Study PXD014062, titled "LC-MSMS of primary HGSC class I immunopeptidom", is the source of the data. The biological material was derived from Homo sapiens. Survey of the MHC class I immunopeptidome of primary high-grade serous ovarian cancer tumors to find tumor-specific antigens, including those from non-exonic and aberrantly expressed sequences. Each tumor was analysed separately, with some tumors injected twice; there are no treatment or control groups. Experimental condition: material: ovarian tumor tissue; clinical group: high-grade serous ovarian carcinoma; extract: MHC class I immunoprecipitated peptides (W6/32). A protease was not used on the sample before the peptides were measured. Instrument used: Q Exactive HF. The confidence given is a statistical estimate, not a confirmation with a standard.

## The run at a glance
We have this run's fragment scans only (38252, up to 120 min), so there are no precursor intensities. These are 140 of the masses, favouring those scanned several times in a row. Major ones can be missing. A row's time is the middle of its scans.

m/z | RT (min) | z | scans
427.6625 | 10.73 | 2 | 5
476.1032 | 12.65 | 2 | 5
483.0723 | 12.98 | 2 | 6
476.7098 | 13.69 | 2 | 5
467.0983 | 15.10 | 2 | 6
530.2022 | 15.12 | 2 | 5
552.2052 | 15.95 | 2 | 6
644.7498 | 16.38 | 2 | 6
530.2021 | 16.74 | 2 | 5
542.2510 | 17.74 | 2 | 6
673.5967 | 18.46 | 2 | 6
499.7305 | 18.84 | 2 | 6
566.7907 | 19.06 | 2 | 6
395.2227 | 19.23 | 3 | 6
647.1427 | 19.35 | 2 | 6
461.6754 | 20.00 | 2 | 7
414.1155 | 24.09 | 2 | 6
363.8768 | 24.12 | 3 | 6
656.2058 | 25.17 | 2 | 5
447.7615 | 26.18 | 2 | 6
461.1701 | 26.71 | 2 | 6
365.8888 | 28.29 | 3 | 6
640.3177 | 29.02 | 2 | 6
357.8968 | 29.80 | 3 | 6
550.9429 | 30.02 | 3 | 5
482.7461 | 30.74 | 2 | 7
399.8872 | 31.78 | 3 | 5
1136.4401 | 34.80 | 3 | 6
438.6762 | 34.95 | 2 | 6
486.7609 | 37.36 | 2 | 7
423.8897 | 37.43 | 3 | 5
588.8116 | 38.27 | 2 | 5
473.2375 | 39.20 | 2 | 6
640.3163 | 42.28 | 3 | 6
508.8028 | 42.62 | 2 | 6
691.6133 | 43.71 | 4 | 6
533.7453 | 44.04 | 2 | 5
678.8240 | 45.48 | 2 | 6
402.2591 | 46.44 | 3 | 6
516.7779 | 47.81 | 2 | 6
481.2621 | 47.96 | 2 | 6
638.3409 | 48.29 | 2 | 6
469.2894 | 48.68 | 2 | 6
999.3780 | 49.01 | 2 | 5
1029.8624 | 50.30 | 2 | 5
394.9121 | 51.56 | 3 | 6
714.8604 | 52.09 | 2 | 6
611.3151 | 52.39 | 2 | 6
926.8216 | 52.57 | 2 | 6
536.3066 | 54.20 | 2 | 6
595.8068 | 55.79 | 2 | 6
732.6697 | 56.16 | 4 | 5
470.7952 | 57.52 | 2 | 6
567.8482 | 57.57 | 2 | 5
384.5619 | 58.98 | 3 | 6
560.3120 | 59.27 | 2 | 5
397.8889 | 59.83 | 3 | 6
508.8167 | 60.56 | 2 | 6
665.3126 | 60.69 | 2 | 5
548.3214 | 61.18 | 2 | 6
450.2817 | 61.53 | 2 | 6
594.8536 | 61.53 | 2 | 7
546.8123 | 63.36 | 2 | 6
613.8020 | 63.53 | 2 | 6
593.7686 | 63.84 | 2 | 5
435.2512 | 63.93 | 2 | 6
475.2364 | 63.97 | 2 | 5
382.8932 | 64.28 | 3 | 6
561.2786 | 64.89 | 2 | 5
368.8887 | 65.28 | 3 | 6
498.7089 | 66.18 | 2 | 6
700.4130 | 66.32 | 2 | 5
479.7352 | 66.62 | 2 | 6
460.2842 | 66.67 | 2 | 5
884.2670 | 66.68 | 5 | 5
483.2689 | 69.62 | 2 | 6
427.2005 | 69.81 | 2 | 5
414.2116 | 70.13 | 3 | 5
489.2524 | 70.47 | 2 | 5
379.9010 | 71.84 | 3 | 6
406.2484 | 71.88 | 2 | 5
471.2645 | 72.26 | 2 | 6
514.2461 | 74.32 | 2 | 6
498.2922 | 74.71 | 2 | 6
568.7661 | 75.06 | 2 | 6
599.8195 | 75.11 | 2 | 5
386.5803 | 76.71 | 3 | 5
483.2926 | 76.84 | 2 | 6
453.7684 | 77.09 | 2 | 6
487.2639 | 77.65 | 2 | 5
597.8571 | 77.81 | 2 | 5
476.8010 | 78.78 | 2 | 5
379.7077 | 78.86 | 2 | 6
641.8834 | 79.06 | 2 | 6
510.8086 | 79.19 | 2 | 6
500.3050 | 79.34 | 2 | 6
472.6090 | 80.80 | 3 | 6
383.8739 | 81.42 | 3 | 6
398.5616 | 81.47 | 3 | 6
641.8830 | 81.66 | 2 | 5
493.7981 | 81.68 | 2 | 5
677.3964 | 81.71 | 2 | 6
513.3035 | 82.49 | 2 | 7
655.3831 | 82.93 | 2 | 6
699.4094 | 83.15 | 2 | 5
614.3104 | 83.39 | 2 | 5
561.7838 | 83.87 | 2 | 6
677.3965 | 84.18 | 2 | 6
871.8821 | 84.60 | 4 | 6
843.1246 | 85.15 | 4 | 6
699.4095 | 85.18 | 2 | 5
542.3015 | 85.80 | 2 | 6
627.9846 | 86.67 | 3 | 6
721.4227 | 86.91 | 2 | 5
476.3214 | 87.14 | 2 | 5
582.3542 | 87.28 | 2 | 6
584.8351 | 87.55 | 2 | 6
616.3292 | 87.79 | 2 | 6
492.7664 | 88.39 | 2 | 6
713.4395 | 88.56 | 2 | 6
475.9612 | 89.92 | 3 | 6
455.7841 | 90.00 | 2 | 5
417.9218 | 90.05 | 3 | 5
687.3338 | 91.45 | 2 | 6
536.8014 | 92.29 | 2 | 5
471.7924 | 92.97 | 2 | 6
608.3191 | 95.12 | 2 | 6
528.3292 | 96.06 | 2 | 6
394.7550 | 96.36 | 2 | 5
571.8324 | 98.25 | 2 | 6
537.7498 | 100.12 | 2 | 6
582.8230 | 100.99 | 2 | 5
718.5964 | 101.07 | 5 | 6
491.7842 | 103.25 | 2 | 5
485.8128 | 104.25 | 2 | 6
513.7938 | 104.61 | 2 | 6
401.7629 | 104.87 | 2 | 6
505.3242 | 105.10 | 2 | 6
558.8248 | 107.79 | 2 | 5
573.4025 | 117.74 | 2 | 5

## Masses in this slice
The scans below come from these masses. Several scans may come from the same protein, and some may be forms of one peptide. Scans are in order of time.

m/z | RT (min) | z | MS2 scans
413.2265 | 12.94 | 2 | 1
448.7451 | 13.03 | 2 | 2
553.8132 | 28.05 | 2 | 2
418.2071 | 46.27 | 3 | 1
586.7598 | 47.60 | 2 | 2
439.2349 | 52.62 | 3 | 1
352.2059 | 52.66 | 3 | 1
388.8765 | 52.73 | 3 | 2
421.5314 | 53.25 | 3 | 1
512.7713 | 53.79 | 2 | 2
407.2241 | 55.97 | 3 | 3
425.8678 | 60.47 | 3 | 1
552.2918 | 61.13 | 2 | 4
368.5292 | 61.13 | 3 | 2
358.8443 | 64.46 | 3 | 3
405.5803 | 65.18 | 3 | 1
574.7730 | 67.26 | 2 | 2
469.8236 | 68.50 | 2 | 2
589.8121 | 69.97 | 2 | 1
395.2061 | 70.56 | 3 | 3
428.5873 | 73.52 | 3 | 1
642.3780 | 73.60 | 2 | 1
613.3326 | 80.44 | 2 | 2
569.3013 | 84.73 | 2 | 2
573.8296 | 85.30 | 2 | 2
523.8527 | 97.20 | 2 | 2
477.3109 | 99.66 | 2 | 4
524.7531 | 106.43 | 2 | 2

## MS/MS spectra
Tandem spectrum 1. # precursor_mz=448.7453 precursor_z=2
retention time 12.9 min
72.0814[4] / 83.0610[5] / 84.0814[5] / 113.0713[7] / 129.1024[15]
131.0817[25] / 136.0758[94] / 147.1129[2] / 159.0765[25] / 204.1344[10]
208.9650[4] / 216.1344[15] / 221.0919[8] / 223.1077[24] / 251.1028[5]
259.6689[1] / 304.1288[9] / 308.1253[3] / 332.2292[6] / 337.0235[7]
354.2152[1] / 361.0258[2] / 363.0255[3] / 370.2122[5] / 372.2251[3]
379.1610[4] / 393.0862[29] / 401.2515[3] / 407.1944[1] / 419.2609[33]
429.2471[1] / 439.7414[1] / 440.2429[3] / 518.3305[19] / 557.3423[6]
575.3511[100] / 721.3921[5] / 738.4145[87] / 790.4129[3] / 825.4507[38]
Annotation:
147.1129,y1
204.1344,y2
332.2292,y3
419.2609,y4
518.3305,y5
259.6689,y5²⁺
575.3511,y6
738.4145,y7
825.4507,y8
159.0765,b2
379.1610,b4
129.1024,y1-H2O
401.2515,y4-H2O
557.3423,y6-H2O
721.3921,y7-NH3
304.1288,b3-H2O
131.0817,a2
439.7414,prec-H2O²⁺
216.1344,internal SK
221.0919,internal YG
223.1077,internal SY-CO
251.1028,internal SY
308.1253,internal SYG
372.2251,internal GVSK
407.1944,internal SYGV
72.0814,immonium V
84.0814,immonium K-NH3
136.0758,immonium Y
Possible peptides:
* ASYGVSKGK [99%]

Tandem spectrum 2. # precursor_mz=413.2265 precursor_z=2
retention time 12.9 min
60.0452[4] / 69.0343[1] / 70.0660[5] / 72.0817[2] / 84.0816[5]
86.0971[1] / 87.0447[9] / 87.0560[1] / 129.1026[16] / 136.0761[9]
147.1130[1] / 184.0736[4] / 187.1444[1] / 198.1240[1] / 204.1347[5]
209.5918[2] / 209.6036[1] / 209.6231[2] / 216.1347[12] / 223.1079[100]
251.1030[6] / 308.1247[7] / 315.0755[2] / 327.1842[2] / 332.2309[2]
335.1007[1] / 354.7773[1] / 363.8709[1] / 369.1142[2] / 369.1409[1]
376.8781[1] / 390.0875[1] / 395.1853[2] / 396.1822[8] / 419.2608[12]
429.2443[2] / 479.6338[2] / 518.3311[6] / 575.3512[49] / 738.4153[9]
Relative to scan 1, the neutral mass is about 71.04 Da lighter. Recurring here: scan 1's y1, y2, y3, y4, y5, y6 and y7. Shifted by that mass: scan 1's b4 to 308.1247 (b3 here).
Annotation:
147.1130,y1
204.1347,y2
332.2309,y3
419.2608,y4
518.3311,y5
575.3512,y6
738.4153,y7
251.1030,b2
308.1247,b3
129.1026,y1-H2O
60.0452,a1
223.1079,a2
198.1240,internal SK-H2O
216.1347,internal SK
72.0817,immonium V
84.0816,immonium K-NH3
136.0761,immonium Y
Possible peptides:
* SYGVSKGK [99%]

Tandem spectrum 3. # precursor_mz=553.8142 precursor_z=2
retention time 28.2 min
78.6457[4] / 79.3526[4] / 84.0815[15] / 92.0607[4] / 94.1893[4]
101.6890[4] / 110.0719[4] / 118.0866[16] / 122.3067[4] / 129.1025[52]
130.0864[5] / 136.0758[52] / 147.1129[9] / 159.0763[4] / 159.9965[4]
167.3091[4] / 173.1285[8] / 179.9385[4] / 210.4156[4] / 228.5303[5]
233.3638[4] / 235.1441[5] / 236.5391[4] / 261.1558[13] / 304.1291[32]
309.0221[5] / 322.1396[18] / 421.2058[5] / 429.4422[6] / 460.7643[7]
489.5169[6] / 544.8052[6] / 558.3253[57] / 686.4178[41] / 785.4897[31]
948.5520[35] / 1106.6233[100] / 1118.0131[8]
Annotation:
147.1129,y1
261.1558,y2
558.3253,y5
686.4178,y6
785.4897,y7
948.5520,y8
159.0763,b2
322.1396,b3
421.2058,b4
129.1025,y1-H2O
130.0864,y1-NH3
304.1291,b3-H2O
544.8052,prec-H2O²⁺
1106.6233,prec
84.0815,immonium K-NH3
136.0758,immonium Y
Possible peptides:
* GTYVKPLSNK [99%]

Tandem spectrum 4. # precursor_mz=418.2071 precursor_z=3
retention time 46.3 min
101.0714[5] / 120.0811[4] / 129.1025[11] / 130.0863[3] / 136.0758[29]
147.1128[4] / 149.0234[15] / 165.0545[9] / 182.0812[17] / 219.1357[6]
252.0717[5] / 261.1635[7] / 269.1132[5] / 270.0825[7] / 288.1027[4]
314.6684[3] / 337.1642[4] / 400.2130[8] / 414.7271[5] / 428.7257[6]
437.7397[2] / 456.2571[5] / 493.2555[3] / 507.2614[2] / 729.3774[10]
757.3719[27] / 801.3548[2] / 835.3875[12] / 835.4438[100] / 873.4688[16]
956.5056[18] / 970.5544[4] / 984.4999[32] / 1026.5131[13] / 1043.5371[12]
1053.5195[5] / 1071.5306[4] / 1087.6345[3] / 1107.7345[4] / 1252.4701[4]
Annotation:
182.0812,y1
269.1132,y2
314.6684,b4²⁺
757.3719,b5
428.7257,b6²⁺
984.4999,b7
1071.5306,b8
1053.5195,b8-H2O
729.3774,a5
956.5056,a7
1043.5371,a8
101.0714,immonium Q
136.0758,immonium Y
Possible peptides:
* RRWEEVQSY [99%]

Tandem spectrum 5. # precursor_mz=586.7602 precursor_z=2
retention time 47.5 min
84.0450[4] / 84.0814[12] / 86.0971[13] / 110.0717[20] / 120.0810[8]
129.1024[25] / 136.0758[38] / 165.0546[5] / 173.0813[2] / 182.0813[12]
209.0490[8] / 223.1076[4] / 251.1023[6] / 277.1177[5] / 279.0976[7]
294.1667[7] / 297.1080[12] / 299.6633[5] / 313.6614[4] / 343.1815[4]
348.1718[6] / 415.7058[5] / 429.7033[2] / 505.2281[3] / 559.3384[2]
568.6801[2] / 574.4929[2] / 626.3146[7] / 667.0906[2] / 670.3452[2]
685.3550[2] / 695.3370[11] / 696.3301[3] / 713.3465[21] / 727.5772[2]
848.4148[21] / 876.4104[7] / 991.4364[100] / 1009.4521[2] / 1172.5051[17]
Annotation:
182.0813,y1
297.1080,y2
294.1667,b2
626.3146,b5
313.6614,b5²⁺
713.3465,b6
876.4104,b7
991.4364,b8
279.0976,y2-H2O
695.3370,b6-H2O
348.1718,b6-H2O²⁺
429.7033,b7-H2O²⁺
685.3550,a6
848.4148,a7
1172.5051,prec
223.1076,internal SY-CO
251.1023,internal SY
84.0450,immonium Q-NH3
110.0717,immonium H
120.0810,immonium F
136.0758,immonium Y
Possible peptides:
* HRQGFSYDY [99%]

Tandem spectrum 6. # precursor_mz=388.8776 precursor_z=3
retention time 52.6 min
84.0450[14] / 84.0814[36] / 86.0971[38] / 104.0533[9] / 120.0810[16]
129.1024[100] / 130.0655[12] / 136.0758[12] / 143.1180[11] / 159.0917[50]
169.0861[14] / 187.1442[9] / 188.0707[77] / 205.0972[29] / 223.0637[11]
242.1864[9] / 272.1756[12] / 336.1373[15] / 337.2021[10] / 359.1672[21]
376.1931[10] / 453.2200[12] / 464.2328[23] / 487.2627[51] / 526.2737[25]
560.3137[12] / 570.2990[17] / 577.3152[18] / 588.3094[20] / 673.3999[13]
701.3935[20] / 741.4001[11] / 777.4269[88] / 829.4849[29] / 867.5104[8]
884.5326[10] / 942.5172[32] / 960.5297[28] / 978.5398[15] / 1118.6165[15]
Annotation:
205.0972,y1
336.1373,y2
464.2328,y3
577.3152,y4
359.1672,b3
487.2627,b4
588.3094,b5
701.3935,b6
829.4849,b7
960.5297,b8
570.2990,b5-H2O
942.5172,b8-H2O
560.3137,a5
673.3999,a6
242.1864,internal IK
84.0814,immonium K-NH3
86.0971,immonium L/I
104.0533,immonium M
159.0917,immonium W
Possible peptides:
* SRDKTIKMW [99%]

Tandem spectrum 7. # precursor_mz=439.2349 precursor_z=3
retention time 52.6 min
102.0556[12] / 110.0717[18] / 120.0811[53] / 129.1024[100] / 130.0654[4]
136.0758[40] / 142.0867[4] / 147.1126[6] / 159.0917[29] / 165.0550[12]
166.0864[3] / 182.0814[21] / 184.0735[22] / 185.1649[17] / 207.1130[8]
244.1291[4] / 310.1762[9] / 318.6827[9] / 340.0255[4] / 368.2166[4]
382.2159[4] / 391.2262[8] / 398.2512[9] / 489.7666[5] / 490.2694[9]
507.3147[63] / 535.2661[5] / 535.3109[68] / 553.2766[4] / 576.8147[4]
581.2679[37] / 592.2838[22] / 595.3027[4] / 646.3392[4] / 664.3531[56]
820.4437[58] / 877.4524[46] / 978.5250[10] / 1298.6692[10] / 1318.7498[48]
Annotation:
182.0814,y1
310.1762,y2
553.2766,y4
398.2512,b4
535.3109,b5
664.3531,b6
382.2159,b7²⁺
820.4437,b8
535.2661,y4-H2O
646.3392,b6-H2O
507.3147,a5
102.0556,immonium E
110.0717,immonium H
136.0758,immonium Y
159.0917,immonium W
Possible peptides:
* GRLAHEVGWKY [99%]

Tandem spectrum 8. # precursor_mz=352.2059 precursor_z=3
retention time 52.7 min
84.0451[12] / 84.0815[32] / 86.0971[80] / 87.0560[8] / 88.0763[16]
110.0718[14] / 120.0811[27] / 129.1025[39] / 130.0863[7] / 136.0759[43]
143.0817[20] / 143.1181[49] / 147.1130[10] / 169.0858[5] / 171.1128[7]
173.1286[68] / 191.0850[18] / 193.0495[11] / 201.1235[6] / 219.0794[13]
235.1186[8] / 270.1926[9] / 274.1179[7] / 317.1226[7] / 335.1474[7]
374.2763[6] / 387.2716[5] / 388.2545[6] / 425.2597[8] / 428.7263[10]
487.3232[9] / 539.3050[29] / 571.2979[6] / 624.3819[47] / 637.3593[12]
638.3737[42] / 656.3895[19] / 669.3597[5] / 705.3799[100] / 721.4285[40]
Annotation:
147.1130,y1
388.2545,y3
487.3232,y4
624.3819,y5
721.4285,y6
171.1128,b2
129.1025,y1-H2O
130.0863,y1-NH3
143.1181,a2
84.0451,immonium Q-NH3
84.0815,immonium K-NH3
86.0971,immonium L/I
110.0718,immonium H
136.0759,immonium Y
Possible peptides:
* GLYPHVLQK [99%]

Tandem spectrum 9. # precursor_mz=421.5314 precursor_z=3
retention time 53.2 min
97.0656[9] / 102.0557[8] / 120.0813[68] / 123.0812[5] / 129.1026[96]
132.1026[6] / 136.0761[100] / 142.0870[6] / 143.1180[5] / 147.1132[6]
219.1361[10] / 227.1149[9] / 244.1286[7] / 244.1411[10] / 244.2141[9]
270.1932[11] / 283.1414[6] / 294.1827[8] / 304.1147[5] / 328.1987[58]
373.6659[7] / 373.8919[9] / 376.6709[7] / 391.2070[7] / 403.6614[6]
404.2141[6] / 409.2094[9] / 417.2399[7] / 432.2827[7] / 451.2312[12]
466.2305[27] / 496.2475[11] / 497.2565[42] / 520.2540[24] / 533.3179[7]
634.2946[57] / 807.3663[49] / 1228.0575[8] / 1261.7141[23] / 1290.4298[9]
Annotation:
294.1827,y2
409.2094,y3
466.2305,y4
244.1411,b2
391.2070,b3
520.2540,b4
634.2946,b5
227.1149,b2-NH3
244.1286,internal DK
102.0557,immonium E
120.0813,immonium F
136.0761,immonium Y
Possible peptides:
* SRFENYGDKF [99%]

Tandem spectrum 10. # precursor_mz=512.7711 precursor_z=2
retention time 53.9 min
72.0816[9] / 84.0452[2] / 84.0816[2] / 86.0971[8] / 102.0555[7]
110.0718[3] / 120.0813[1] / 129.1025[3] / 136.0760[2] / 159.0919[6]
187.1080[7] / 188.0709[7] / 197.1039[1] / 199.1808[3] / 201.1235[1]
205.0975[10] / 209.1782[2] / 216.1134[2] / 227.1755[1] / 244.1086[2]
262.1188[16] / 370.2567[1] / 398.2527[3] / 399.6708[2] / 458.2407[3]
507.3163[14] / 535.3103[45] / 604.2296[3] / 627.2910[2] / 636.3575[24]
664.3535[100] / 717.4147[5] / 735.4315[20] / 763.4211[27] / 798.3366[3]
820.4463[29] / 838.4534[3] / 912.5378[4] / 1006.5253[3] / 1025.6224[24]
Against scan 7, the neutral mass is about 291.16 Da lighter. The peaks in common include that scan's b4, b5, b6 and b8. Shifted by that mass: that scan's y4 to 262.1188 (y2 here).
Annotation:
205.0975,y1
262.1188,y2
627.2910,y5
398.2527,b4
535.3103,b5
664.3535,b6
763.4211,b7
820.4463,b8
244.1086,y2-H2O
197.1039,b2-NH3
370.2567,a4
507.3163,a5
636.3575,a6
735.4315,a7
72.0816,immonium V
84.0452,immonium E-H2O
86.0971,immonium L/I
102.0555,immonium E
110.0718,immonium H
159.0919,immonium W
Possible peptides:
* GRLAHEVGW [99%]

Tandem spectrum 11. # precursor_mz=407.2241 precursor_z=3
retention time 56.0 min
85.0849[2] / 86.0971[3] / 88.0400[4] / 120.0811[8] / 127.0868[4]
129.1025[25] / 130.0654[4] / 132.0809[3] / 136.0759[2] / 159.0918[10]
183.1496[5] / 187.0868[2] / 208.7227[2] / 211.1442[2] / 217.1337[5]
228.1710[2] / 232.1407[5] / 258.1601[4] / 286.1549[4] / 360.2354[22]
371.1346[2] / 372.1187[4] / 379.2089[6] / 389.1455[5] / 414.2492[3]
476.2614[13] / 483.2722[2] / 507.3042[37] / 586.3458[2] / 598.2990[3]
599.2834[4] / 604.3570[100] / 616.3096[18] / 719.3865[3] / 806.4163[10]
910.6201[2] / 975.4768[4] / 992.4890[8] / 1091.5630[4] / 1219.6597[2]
Annotation:
360.2354,y3
507.3042,y4
604.3570,y5
719.3865,y6
806.4163,y7
992.4890,y8
1091.5630,y9
228.1710,b2
414.2492,b3
616.3096,b5
129.1025,y1-H2O
975.4768,y8-NH3
211.1442,b2-NH3
483.2722,b4-H2O
598.2990,b5-H2O
599.2834,b5-NH3
1219.6597,prec
258.1601,internal VW-CO
286.1549,internal VW
371.1346,internal WSD-H2O
389.1455,internal WSD
88.0400,immonium D
120.0811,immonium F
159.0918,immonium W
Possible peptides:
* KVWSDPFGRK [99%]

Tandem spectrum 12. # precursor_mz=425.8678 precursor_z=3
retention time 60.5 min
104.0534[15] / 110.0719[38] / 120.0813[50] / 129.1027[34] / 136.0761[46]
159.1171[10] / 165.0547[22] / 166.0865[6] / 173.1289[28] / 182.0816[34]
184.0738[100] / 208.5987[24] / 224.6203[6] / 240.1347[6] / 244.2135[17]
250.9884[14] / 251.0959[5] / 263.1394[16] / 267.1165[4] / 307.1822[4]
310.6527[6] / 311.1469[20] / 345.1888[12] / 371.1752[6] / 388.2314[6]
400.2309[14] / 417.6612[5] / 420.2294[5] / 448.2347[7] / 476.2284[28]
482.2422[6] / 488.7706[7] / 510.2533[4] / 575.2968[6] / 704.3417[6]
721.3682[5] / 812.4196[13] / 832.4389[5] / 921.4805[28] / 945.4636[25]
Annotation:
182.0816,y1
345.1888,b3
476.2284,b4
575.2968,b5
704.3417,b6
832.4389,b7
482.2422,b8²⁺
945.4636,b8-H2O
448.2347,a4
104.0534,immonium M
136.0761,immonium Y
Possible peptides:
* TRSMVEKMMY [99%]

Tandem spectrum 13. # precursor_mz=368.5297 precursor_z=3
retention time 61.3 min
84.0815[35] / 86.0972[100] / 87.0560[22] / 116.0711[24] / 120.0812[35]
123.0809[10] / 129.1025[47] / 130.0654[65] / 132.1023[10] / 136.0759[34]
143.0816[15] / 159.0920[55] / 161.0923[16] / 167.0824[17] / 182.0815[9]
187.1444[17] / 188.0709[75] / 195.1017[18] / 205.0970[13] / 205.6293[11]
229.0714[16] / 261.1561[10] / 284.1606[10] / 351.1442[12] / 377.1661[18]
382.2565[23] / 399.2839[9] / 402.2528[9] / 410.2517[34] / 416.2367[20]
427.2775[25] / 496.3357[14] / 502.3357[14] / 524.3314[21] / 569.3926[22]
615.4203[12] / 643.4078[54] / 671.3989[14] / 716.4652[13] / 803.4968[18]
Annotation:
205.0970,y1
427.2775,b4
524.3314,b5
671.3989,b6
410.2517,b4-NH3
205.6293,b4-NH3²⁺
399.2839,a4
496.3357,a5
643.4078,a6
84.0815,immonium K-NH3
87.0560,immonium N
120.0812,immonium F
159.0920,immonium W
Possible peptides:
* KRAAPFNNW [99%]

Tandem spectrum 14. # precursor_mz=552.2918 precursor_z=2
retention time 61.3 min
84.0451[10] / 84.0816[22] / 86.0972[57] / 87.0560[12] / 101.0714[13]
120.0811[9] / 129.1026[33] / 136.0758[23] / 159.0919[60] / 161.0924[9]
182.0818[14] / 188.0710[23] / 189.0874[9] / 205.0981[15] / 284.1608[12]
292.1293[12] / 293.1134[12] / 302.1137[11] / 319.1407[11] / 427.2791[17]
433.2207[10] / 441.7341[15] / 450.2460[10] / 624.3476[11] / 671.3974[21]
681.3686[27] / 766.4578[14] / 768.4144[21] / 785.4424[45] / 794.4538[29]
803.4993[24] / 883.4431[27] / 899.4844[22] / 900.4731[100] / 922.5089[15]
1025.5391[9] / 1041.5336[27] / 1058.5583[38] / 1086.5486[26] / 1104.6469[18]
Same neutral mass as scan 13, in a different charge state and at about the same time. Shared peaks include scan 13's b4, b6 and y1.
Annotation:
205.0981,y1
319.1407,y2
427.2791,b4
671.3974,b6
785.4424,b7
899.4844,b8
450.2460,b8²⁺
302.1137,y2-NH3
768.4144,b7-NH3
441.7341,b8-NH3²⁺
84.0816,immonium K-NH3
87.0560,immonium N
120.0811,immonium F
159.0919,immonium W
Possible peptides:
* KRAAPFNNW [99%]

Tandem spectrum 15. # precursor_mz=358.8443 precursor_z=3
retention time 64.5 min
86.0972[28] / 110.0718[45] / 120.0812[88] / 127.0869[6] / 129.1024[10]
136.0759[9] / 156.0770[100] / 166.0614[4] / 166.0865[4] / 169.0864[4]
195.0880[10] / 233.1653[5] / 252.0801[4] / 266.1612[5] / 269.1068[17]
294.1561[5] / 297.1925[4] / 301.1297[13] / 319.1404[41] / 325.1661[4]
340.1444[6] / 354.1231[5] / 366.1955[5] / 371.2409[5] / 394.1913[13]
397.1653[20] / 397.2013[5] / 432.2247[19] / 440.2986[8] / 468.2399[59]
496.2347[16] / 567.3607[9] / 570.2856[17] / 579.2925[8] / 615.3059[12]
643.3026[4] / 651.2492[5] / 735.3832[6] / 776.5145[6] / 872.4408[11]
Annotation:
156.0770,y1
319.1404,y2
432.2247,y3
579.2925,y4
735.3832,y6
872.4408,y7
340.1444,b3
397.1653,b4
496.2347,b5
643.3026,b6
301.1297,y2-H2O
468.2399,a5
615.3059,a6
195.0880,internal HG
269.1068,internal MH
294.1561,internal HGV
86.0972,immonium L/I
110.0718,immonium H
120.0812,immonium F
136.0759,immonium Y
Possible peptides:
* AMHGVFLYH [99%]

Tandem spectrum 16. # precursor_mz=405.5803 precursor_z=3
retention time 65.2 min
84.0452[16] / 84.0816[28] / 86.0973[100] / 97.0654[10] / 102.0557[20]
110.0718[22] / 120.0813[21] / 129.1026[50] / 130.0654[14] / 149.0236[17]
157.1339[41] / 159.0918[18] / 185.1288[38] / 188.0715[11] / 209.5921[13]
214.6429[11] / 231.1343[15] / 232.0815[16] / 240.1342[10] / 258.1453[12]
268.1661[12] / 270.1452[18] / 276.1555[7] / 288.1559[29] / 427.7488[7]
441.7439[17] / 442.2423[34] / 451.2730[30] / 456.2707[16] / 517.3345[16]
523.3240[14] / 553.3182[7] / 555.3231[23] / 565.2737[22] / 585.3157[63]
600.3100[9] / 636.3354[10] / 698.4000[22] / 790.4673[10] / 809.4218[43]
Annotation:
276.1555,y2
517.3345,y4
456.2707,b3
585.3157,b4
698.4000,b5
129.1026,y1-H2O
258.1453,y2-H2O
84.0452,immonium E-H2O
84.0816,immonium K-NH3
86.0973,immonium L/I
102.0557,immonium E
159.0918,immonium W
Possible peptides:
* RLWELIKEK [99%]

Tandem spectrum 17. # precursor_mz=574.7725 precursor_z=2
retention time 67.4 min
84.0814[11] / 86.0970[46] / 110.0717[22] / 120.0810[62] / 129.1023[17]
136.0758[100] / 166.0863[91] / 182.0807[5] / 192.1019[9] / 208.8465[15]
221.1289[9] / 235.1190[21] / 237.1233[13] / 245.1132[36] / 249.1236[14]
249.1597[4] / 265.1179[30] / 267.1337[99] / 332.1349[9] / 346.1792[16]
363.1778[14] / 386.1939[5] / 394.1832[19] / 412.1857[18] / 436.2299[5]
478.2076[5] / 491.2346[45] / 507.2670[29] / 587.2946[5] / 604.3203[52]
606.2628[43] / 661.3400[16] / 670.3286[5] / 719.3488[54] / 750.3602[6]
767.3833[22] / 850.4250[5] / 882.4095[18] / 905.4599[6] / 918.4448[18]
Annotation:
166.0863,y1
267.1337,y2
478.2076,b4
606.2628,b5
719.3488,b6
882.4095,b7
249.1236,y2-H2O
412.1857,y3-H2O
918.4448,y7-H2O
332.1349,b3-H2O
235.1190,internal PH
237.1233,internal YT-CO
265.1179,internal YT
363.1778,internal PHQ
394.1832,internal HQQ
491.2346,internal PHQQ
507.2670,internal HQQI
604.3203,internal PHQQI
767.3833,internal PHQQIY
86.0970,immonium L/I
110.0717,immonium H
120.0810,immonium F
136.0758,immonium Y
Possible peptides:
* DPHQQIYTF [99%]

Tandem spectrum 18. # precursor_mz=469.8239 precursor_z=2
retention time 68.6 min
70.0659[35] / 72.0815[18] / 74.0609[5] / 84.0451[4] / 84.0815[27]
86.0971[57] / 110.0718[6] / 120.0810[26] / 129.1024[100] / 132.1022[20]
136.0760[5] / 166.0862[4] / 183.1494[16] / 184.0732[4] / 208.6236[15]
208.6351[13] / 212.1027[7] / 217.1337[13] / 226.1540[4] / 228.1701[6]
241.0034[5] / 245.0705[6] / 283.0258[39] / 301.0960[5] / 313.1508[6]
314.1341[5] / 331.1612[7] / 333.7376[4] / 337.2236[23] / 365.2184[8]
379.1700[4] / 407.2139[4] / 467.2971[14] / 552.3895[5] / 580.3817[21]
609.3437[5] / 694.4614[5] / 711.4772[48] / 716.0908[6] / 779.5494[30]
Annotation:
132.1022,y1
711.4772,y7
228.1701,b2
694.4614,b7
467.2971,internal PKGAL
580.3817,internal PKGALL
70.0659,immonium P
72.0815,immonium V
84.0815,immonium K-NH3
86.0971,immonium L/I
Possible peptides:
* KVPKGALLL [90%]

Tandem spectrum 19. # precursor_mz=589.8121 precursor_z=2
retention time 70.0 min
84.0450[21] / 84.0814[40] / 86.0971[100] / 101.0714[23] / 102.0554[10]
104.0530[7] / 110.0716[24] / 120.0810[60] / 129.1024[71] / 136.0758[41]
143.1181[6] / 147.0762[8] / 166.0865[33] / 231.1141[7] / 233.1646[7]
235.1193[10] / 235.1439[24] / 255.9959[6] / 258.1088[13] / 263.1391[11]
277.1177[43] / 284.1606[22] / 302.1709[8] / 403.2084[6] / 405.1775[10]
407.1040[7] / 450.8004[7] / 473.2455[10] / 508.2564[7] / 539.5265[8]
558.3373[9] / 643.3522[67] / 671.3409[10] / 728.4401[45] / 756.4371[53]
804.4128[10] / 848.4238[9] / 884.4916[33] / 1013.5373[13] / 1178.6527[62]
Annotation:
166.0865,y1
473.2455,b4
643.3522,b6
756.4371,b7
884.4916,b8
1013.5373,b9
277.1177,y2-H2O
405.1775,y3-H2O
728.4401,a7
258.1088,internal QE
84.0450,immonium E-H2O
86.0971,immonium L/I
101.0714,immonium Q
102.0554,immonium E
120.0810,immonium F
Possible peptides:
* TRTNIGIQEF [99%]

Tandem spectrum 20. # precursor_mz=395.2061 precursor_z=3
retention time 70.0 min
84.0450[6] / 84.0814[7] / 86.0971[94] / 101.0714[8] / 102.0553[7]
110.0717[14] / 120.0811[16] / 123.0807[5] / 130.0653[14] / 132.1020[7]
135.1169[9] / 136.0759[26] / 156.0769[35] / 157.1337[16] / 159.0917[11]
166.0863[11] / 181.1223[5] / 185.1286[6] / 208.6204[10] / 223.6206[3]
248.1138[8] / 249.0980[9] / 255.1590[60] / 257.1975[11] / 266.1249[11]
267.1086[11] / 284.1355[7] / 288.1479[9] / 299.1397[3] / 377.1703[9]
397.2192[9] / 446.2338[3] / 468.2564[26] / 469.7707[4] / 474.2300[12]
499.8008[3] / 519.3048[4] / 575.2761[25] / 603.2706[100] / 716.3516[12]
Annotation:
156.0769,y1
284.1355,y2
397.2192,y3
468.2564,y4
288.1479,b2
474.2300,b3
603.2706,b4
716.3516,b5
266.1249,y2-H2O
267.1086,y2-NH3
446.2338,a3
575.2761,a4
157.1337,internal IA-CO
185.1286,internal IA
84.0450,immonium E-H2O
86.0971,immonium L/I
101.0714,immonium Q
102.0553,immonium E
110.0717,immonium H
159.0917,immonium W
Possible peptides:
* RMWEIAIQH [99%]

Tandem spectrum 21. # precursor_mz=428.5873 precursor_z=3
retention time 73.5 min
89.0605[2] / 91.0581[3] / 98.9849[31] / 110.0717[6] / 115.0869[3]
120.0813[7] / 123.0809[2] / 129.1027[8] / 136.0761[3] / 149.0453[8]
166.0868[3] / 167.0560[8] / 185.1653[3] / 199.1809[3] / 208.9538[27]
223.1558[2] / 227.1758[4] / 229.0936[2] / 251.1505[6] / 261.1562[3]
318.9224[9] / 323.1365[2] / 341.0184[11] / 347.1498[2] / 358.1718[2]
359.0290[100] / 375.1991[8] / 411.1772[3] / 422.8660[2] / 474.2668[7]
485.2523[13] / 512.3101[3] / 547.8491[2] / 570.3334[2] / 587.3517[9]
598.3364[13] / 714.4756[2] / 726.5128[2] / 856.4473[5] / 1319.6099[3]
Annotation:
261.1562,y2
375.1991,y3
474.2668,y4
587.3517,y5
251.1505,b2
485.2523,b4
598.3364,b5
129.1027,y1-H2O
358.1718,y3-NH3
223.1558,a2
110.0717,immonium H
136.0761,immonium Y
Possible peptides:
* HLYALVLVNNK [99%]

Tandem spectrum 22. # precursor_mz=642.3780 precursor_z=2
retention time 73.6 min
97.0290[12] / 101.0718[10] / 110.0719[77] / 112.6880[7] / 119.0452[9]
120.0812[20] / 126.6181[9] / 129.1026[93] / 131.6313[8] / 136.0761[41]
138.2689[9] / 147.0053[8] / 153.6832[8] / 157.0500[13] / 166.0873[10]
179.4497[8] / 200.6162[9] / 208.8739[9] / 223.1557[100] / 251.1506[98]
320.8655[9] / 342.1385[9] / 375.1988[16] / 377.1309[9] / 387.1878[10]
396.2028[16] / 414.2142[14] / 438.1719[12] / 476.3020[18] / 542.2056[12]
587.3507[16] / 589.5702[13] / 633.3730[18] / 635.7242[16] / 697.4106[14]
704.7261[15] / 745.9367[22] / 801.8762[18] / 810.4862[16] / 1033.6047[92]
Same neutral mass as scan 21, in a different charge state and at about the same time. The peaks in common include scan 21's b2, y3 and y5.
Annotation:
375.1988,y3
587.3507,y5
1033.6047,y9
251.1506,b2
414.2142,b3
697.4106,b6
810.4862,b7
129.1026,y1-H2O
396.2028,b3-H2O
223.1557,a2
633.3730,prec-H2O²⁺
110.0719,immonium H
136.0761,immonium Y
Possible peptides:
* HLYALVLVNNK [99%]

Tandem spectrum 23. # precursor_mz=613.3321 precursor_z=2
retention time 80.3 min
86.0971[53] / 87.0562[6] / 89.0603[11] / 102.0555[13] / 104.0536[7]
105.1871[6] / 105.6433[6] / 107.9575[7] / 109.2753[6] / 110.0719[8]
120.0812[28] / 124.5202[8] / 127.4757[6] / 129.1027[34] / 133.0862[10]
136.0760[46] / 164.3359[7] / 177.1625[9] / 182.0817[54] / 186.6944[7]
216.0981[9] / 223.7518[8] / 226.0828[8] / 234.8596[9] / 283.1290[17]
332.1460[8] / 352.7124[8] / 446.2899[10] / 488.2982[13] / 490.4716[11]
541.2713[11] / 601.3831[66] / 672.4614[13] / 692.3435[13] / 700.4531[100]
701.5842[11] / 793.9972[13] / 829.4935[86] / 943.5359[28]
Annotation:
182.0817,y1
283.1290,y2
488.2982,b4
601.3831,b5
700.4531,b6
829.4935,b7
943.5359,b8
216.0981,internal NT
86.0971,immonium L/I
87.0562,immonium N
102.0555,immonium E
120.0812,immonium F
136.0760,immonium Y
Possible peptides:
* ARFILVENTY [99%]

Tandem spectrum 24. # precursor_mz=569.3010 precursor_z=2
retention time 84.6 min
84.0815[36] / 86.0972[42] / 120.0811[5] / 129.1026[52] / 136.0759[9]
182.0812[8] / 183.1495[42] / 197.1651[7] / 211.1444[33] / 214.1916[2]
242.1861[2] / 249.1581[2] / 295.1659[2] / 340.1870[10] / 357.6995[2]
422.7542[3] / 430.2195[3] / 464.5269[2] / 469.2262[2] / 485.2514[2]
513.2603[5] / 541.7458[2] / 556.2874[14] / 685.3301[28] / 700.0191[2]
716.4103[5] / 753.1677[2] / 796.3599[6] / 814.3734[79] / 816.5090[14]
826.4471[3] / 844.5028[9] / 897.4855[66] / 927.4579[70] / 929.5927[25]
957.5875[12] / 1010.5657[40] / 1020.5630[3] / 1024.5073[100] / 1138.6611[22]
Annotation:
485.2514,y3
556.2874,y4
685.3301,y5
814.3734,y6
927.4579,y7
1024.5073,y8
211.1444,b2
796.3599,y6-H2O
183.1495,a2
340.1870,internal PLE
469.2262,internal PLEE
86.0972,immonium L/I
120.0811,immonium F
136.0759,immonium Y
Possible peptides:
* LPLEEAYRF [99%]
Further peaks fit a co-eluting peptide: KIADRFLLY (2+, m/z 569.84): y1 182.0812, b2 242.1861, y2 295.1659, y6 826.4471, b7 844.5028, y7 897.4855, b8 957.5875, y8 1010.5657

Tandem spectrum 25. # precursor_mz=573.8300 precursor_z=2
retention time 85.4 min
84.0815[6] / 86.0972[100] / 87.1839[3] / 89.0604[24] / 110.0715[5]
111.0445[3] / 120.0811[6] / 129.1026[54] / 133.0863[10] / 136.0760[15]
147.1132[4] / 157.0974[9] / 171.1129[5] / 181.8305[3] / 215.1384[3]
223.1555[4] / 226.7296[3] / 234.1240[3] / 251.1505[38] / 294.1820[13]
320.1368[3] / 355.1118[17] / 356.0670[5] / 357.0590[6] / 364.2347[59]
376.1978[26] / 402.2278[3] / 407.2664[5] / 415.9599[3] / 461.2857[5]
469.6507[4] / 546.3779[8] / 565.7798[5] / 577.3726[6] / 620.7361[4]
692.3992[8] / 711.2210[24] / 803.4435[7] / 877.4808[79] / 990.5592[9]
Annotation:
147.1132,y1
294.1820,y2
407.2664,y3
577.3726,y5
692.3992,y6
877.4808,y8
990.5592,y9
157.0974,b2
129.1026,a2
171.1129,internal IG
84.0815,immonium K-NH3
86.0972,immonium L/I
120.0811,immonium F
Possible peptides:
* GVIGQDGLLFK [99%]

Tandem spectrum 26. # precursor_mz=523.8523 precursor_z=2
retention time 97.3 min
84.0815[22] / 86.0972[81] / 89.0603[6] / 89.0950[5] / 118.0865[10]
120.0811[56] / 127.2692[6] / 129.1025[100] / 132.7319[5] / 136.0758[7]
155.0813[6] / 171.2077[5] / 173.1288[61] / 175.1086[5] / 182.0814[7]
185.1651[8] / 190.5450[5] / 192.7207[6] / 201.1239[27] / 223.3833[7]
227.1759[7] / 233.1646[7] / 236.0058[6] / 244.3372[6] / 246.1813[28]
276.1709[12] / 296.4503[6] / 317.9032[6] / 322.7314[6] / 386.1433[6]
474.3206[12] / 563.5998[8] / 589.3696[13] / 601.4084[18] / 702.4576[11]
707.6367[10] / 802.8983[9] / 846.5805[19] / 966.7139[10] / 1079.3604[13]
Annotation:
118.0865,y1
246.1813,y2
846.5805,y7
201.1239,b2
589.3696,b5
702.4576,b6
173.1288,a2
227.1759,internal LI
276.1709,internal FK
84.0815,immonium K-NH3
86.0972,immonium L/I
120.0811,immonium F
Possible peptides:
* SLFKLIVKV [99%]

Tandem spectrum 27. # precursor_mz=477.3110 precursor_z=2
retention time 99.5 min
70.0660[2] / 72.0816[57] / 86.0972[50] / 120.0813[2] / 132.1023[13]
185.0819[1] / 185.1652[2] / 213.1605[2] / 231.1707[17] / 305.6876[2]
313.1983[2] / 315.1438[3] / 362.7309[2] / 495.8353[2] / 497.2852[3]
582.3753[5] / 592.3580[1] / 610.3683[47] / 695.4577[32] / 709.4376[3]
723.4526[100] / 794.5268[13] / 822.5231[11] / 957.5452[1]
Annotation:
132.1023,y1
231.1707,y2
313.1983,b3
497.2852,b5
610.3683,b6
305.6876,b6²⁺
723.4526,b7
822.5231,b8
213.1605,y2-H2O
592.3580,b6-H2O
582.3753,a6
695.4577,a7
794.5268,a8
70.0660,immonium P
72.0816,immonium V
86.0972,immonium L/I
Possible peptides:
* GRVPSLLVL [99%]

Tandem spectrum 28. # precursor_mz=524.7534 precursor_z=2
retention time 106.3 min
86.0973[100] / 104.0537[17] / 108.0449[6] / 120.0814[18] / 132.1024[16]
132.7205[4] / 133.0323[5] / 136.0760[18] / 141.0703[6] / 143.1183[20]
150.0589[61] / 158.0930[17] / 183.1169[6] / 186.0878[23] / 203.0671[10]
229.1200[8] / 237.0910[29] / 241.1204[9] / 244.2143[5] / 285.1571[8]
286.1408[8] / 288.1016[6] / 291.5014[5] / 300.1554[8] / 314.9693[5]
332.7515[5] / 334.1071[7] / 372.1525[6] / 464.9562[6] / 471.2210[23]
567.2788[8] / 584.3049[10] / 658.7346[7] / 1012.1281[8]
Annotation:
150.0589,y1
237.0910,y2
186.0878,b2
285.1571,b3
471.2210,b5
584.3049,b6
334.1071,y3-H2O
567.2788,b6-NH3
158.0930,a2
203.0671,internal DS
229.1200,internal ID
286.1408,internal AVD
300.1554,internal DAL
86.0973,immonium L/I
104.0537,immonium M
Possible peptides:
* NAVDALIDSM [99%]

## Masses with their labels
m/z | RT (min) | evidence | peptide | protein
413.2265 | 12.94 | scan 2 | SYGVSKGK | HNRNPU
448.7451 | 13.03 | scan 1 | ASYGVSKGK | HNRNPU
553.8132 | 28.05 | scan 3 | GTYVKPLSNK | ACOX1
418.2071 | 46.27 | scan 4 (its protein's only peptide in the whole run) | RRWEEVQSY | KTN1 (rests on one peptide)
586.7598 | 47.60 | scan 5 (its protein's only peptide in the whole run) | HRQGFSYDY | CSNK1D (or a close relative) (rests on one peptide)
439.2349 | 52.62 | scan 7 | GRLAHEVGWKY | RPL13A
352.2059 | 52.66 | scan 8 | GLYPHVLQK | CYP26A1
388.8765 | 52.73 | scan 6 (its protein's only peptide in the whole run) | SRDKTIKMW | PAFAH1B1 (rests on one peptide)
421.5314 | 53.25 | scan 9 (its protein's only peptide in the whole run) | SRFENYGDKF | HNRNPUL1 (rests on one peptide)
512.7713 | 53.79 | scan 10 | GRLAHEVGW | RPL13A
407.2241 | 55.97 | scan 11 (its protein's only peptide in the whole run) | KVWSDPFGRK | SMIM20 (rests on one peptide)
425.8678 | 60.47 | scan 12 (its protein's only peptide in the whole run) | TRSMVEKMMY | NUDC (rests on one peptide)
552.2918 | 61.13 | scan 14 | KRAAPFNNW | ACTN1 (or a close relative)
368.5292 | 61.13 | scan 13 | KRAAPFNNW | ACTN1 (or a close relative)
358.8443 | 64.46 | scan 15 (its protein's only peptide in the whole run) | AMHGVFLYH | MTR (rests on one peptide)
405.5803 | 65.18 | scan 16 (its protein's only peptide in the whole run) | RLWELIKEK | DDX24 (rests on one peptide)
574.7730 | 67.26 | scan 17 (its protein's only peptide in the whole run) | DPHQQIYTF | FBH1 (rests on one peptide)
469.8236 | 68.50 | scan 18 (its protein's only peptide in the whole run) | KVPKGALLL | SPG7 (rests on one peptide)
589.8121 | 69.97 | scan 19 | TRTNIGIQEF | ARHGAP29
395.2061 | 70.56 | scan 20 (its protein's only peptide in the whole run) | RMWEIAIQH | PRKD1 (rests on one peptide)
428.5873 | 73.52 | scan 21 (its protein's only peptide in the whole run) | HLYALVLVNNK | BGN (rests on one peptide)
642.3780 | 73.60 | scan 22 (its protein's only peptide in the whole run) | HLYALVLVNNK | BGN (rests on one peptide)
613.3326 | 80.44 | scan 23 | ARFILVENTY | NIBAN2
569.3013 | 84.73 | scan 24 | LPLEEAYRF | EHD4
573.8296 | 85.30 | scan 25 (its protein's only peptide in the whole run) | GVIGQDGLLFK | EXOSC3 (rests on one peptide)
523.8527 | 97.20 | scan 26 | SLFKLIVKV | RIF1
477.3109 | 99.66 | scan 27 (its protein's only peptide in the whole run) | GRVPSLLVL | PAM (rests on one peptide)
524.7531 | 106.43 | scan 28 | NAVDALIDSM | XRCC5

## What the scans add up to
- Scans 1 and 2: 2 peptides of Heterogeneous nuclear ribonucleoprotein U (HNRNPU, Q00839). These scans cover residues 325-333 of its 825 residues.
- Scans 7 and 10: 2 peptides of Large ribosomal subunit protein uL13 (RPL13A, P40429). These scans cover residues 139-149 of its 203 residues.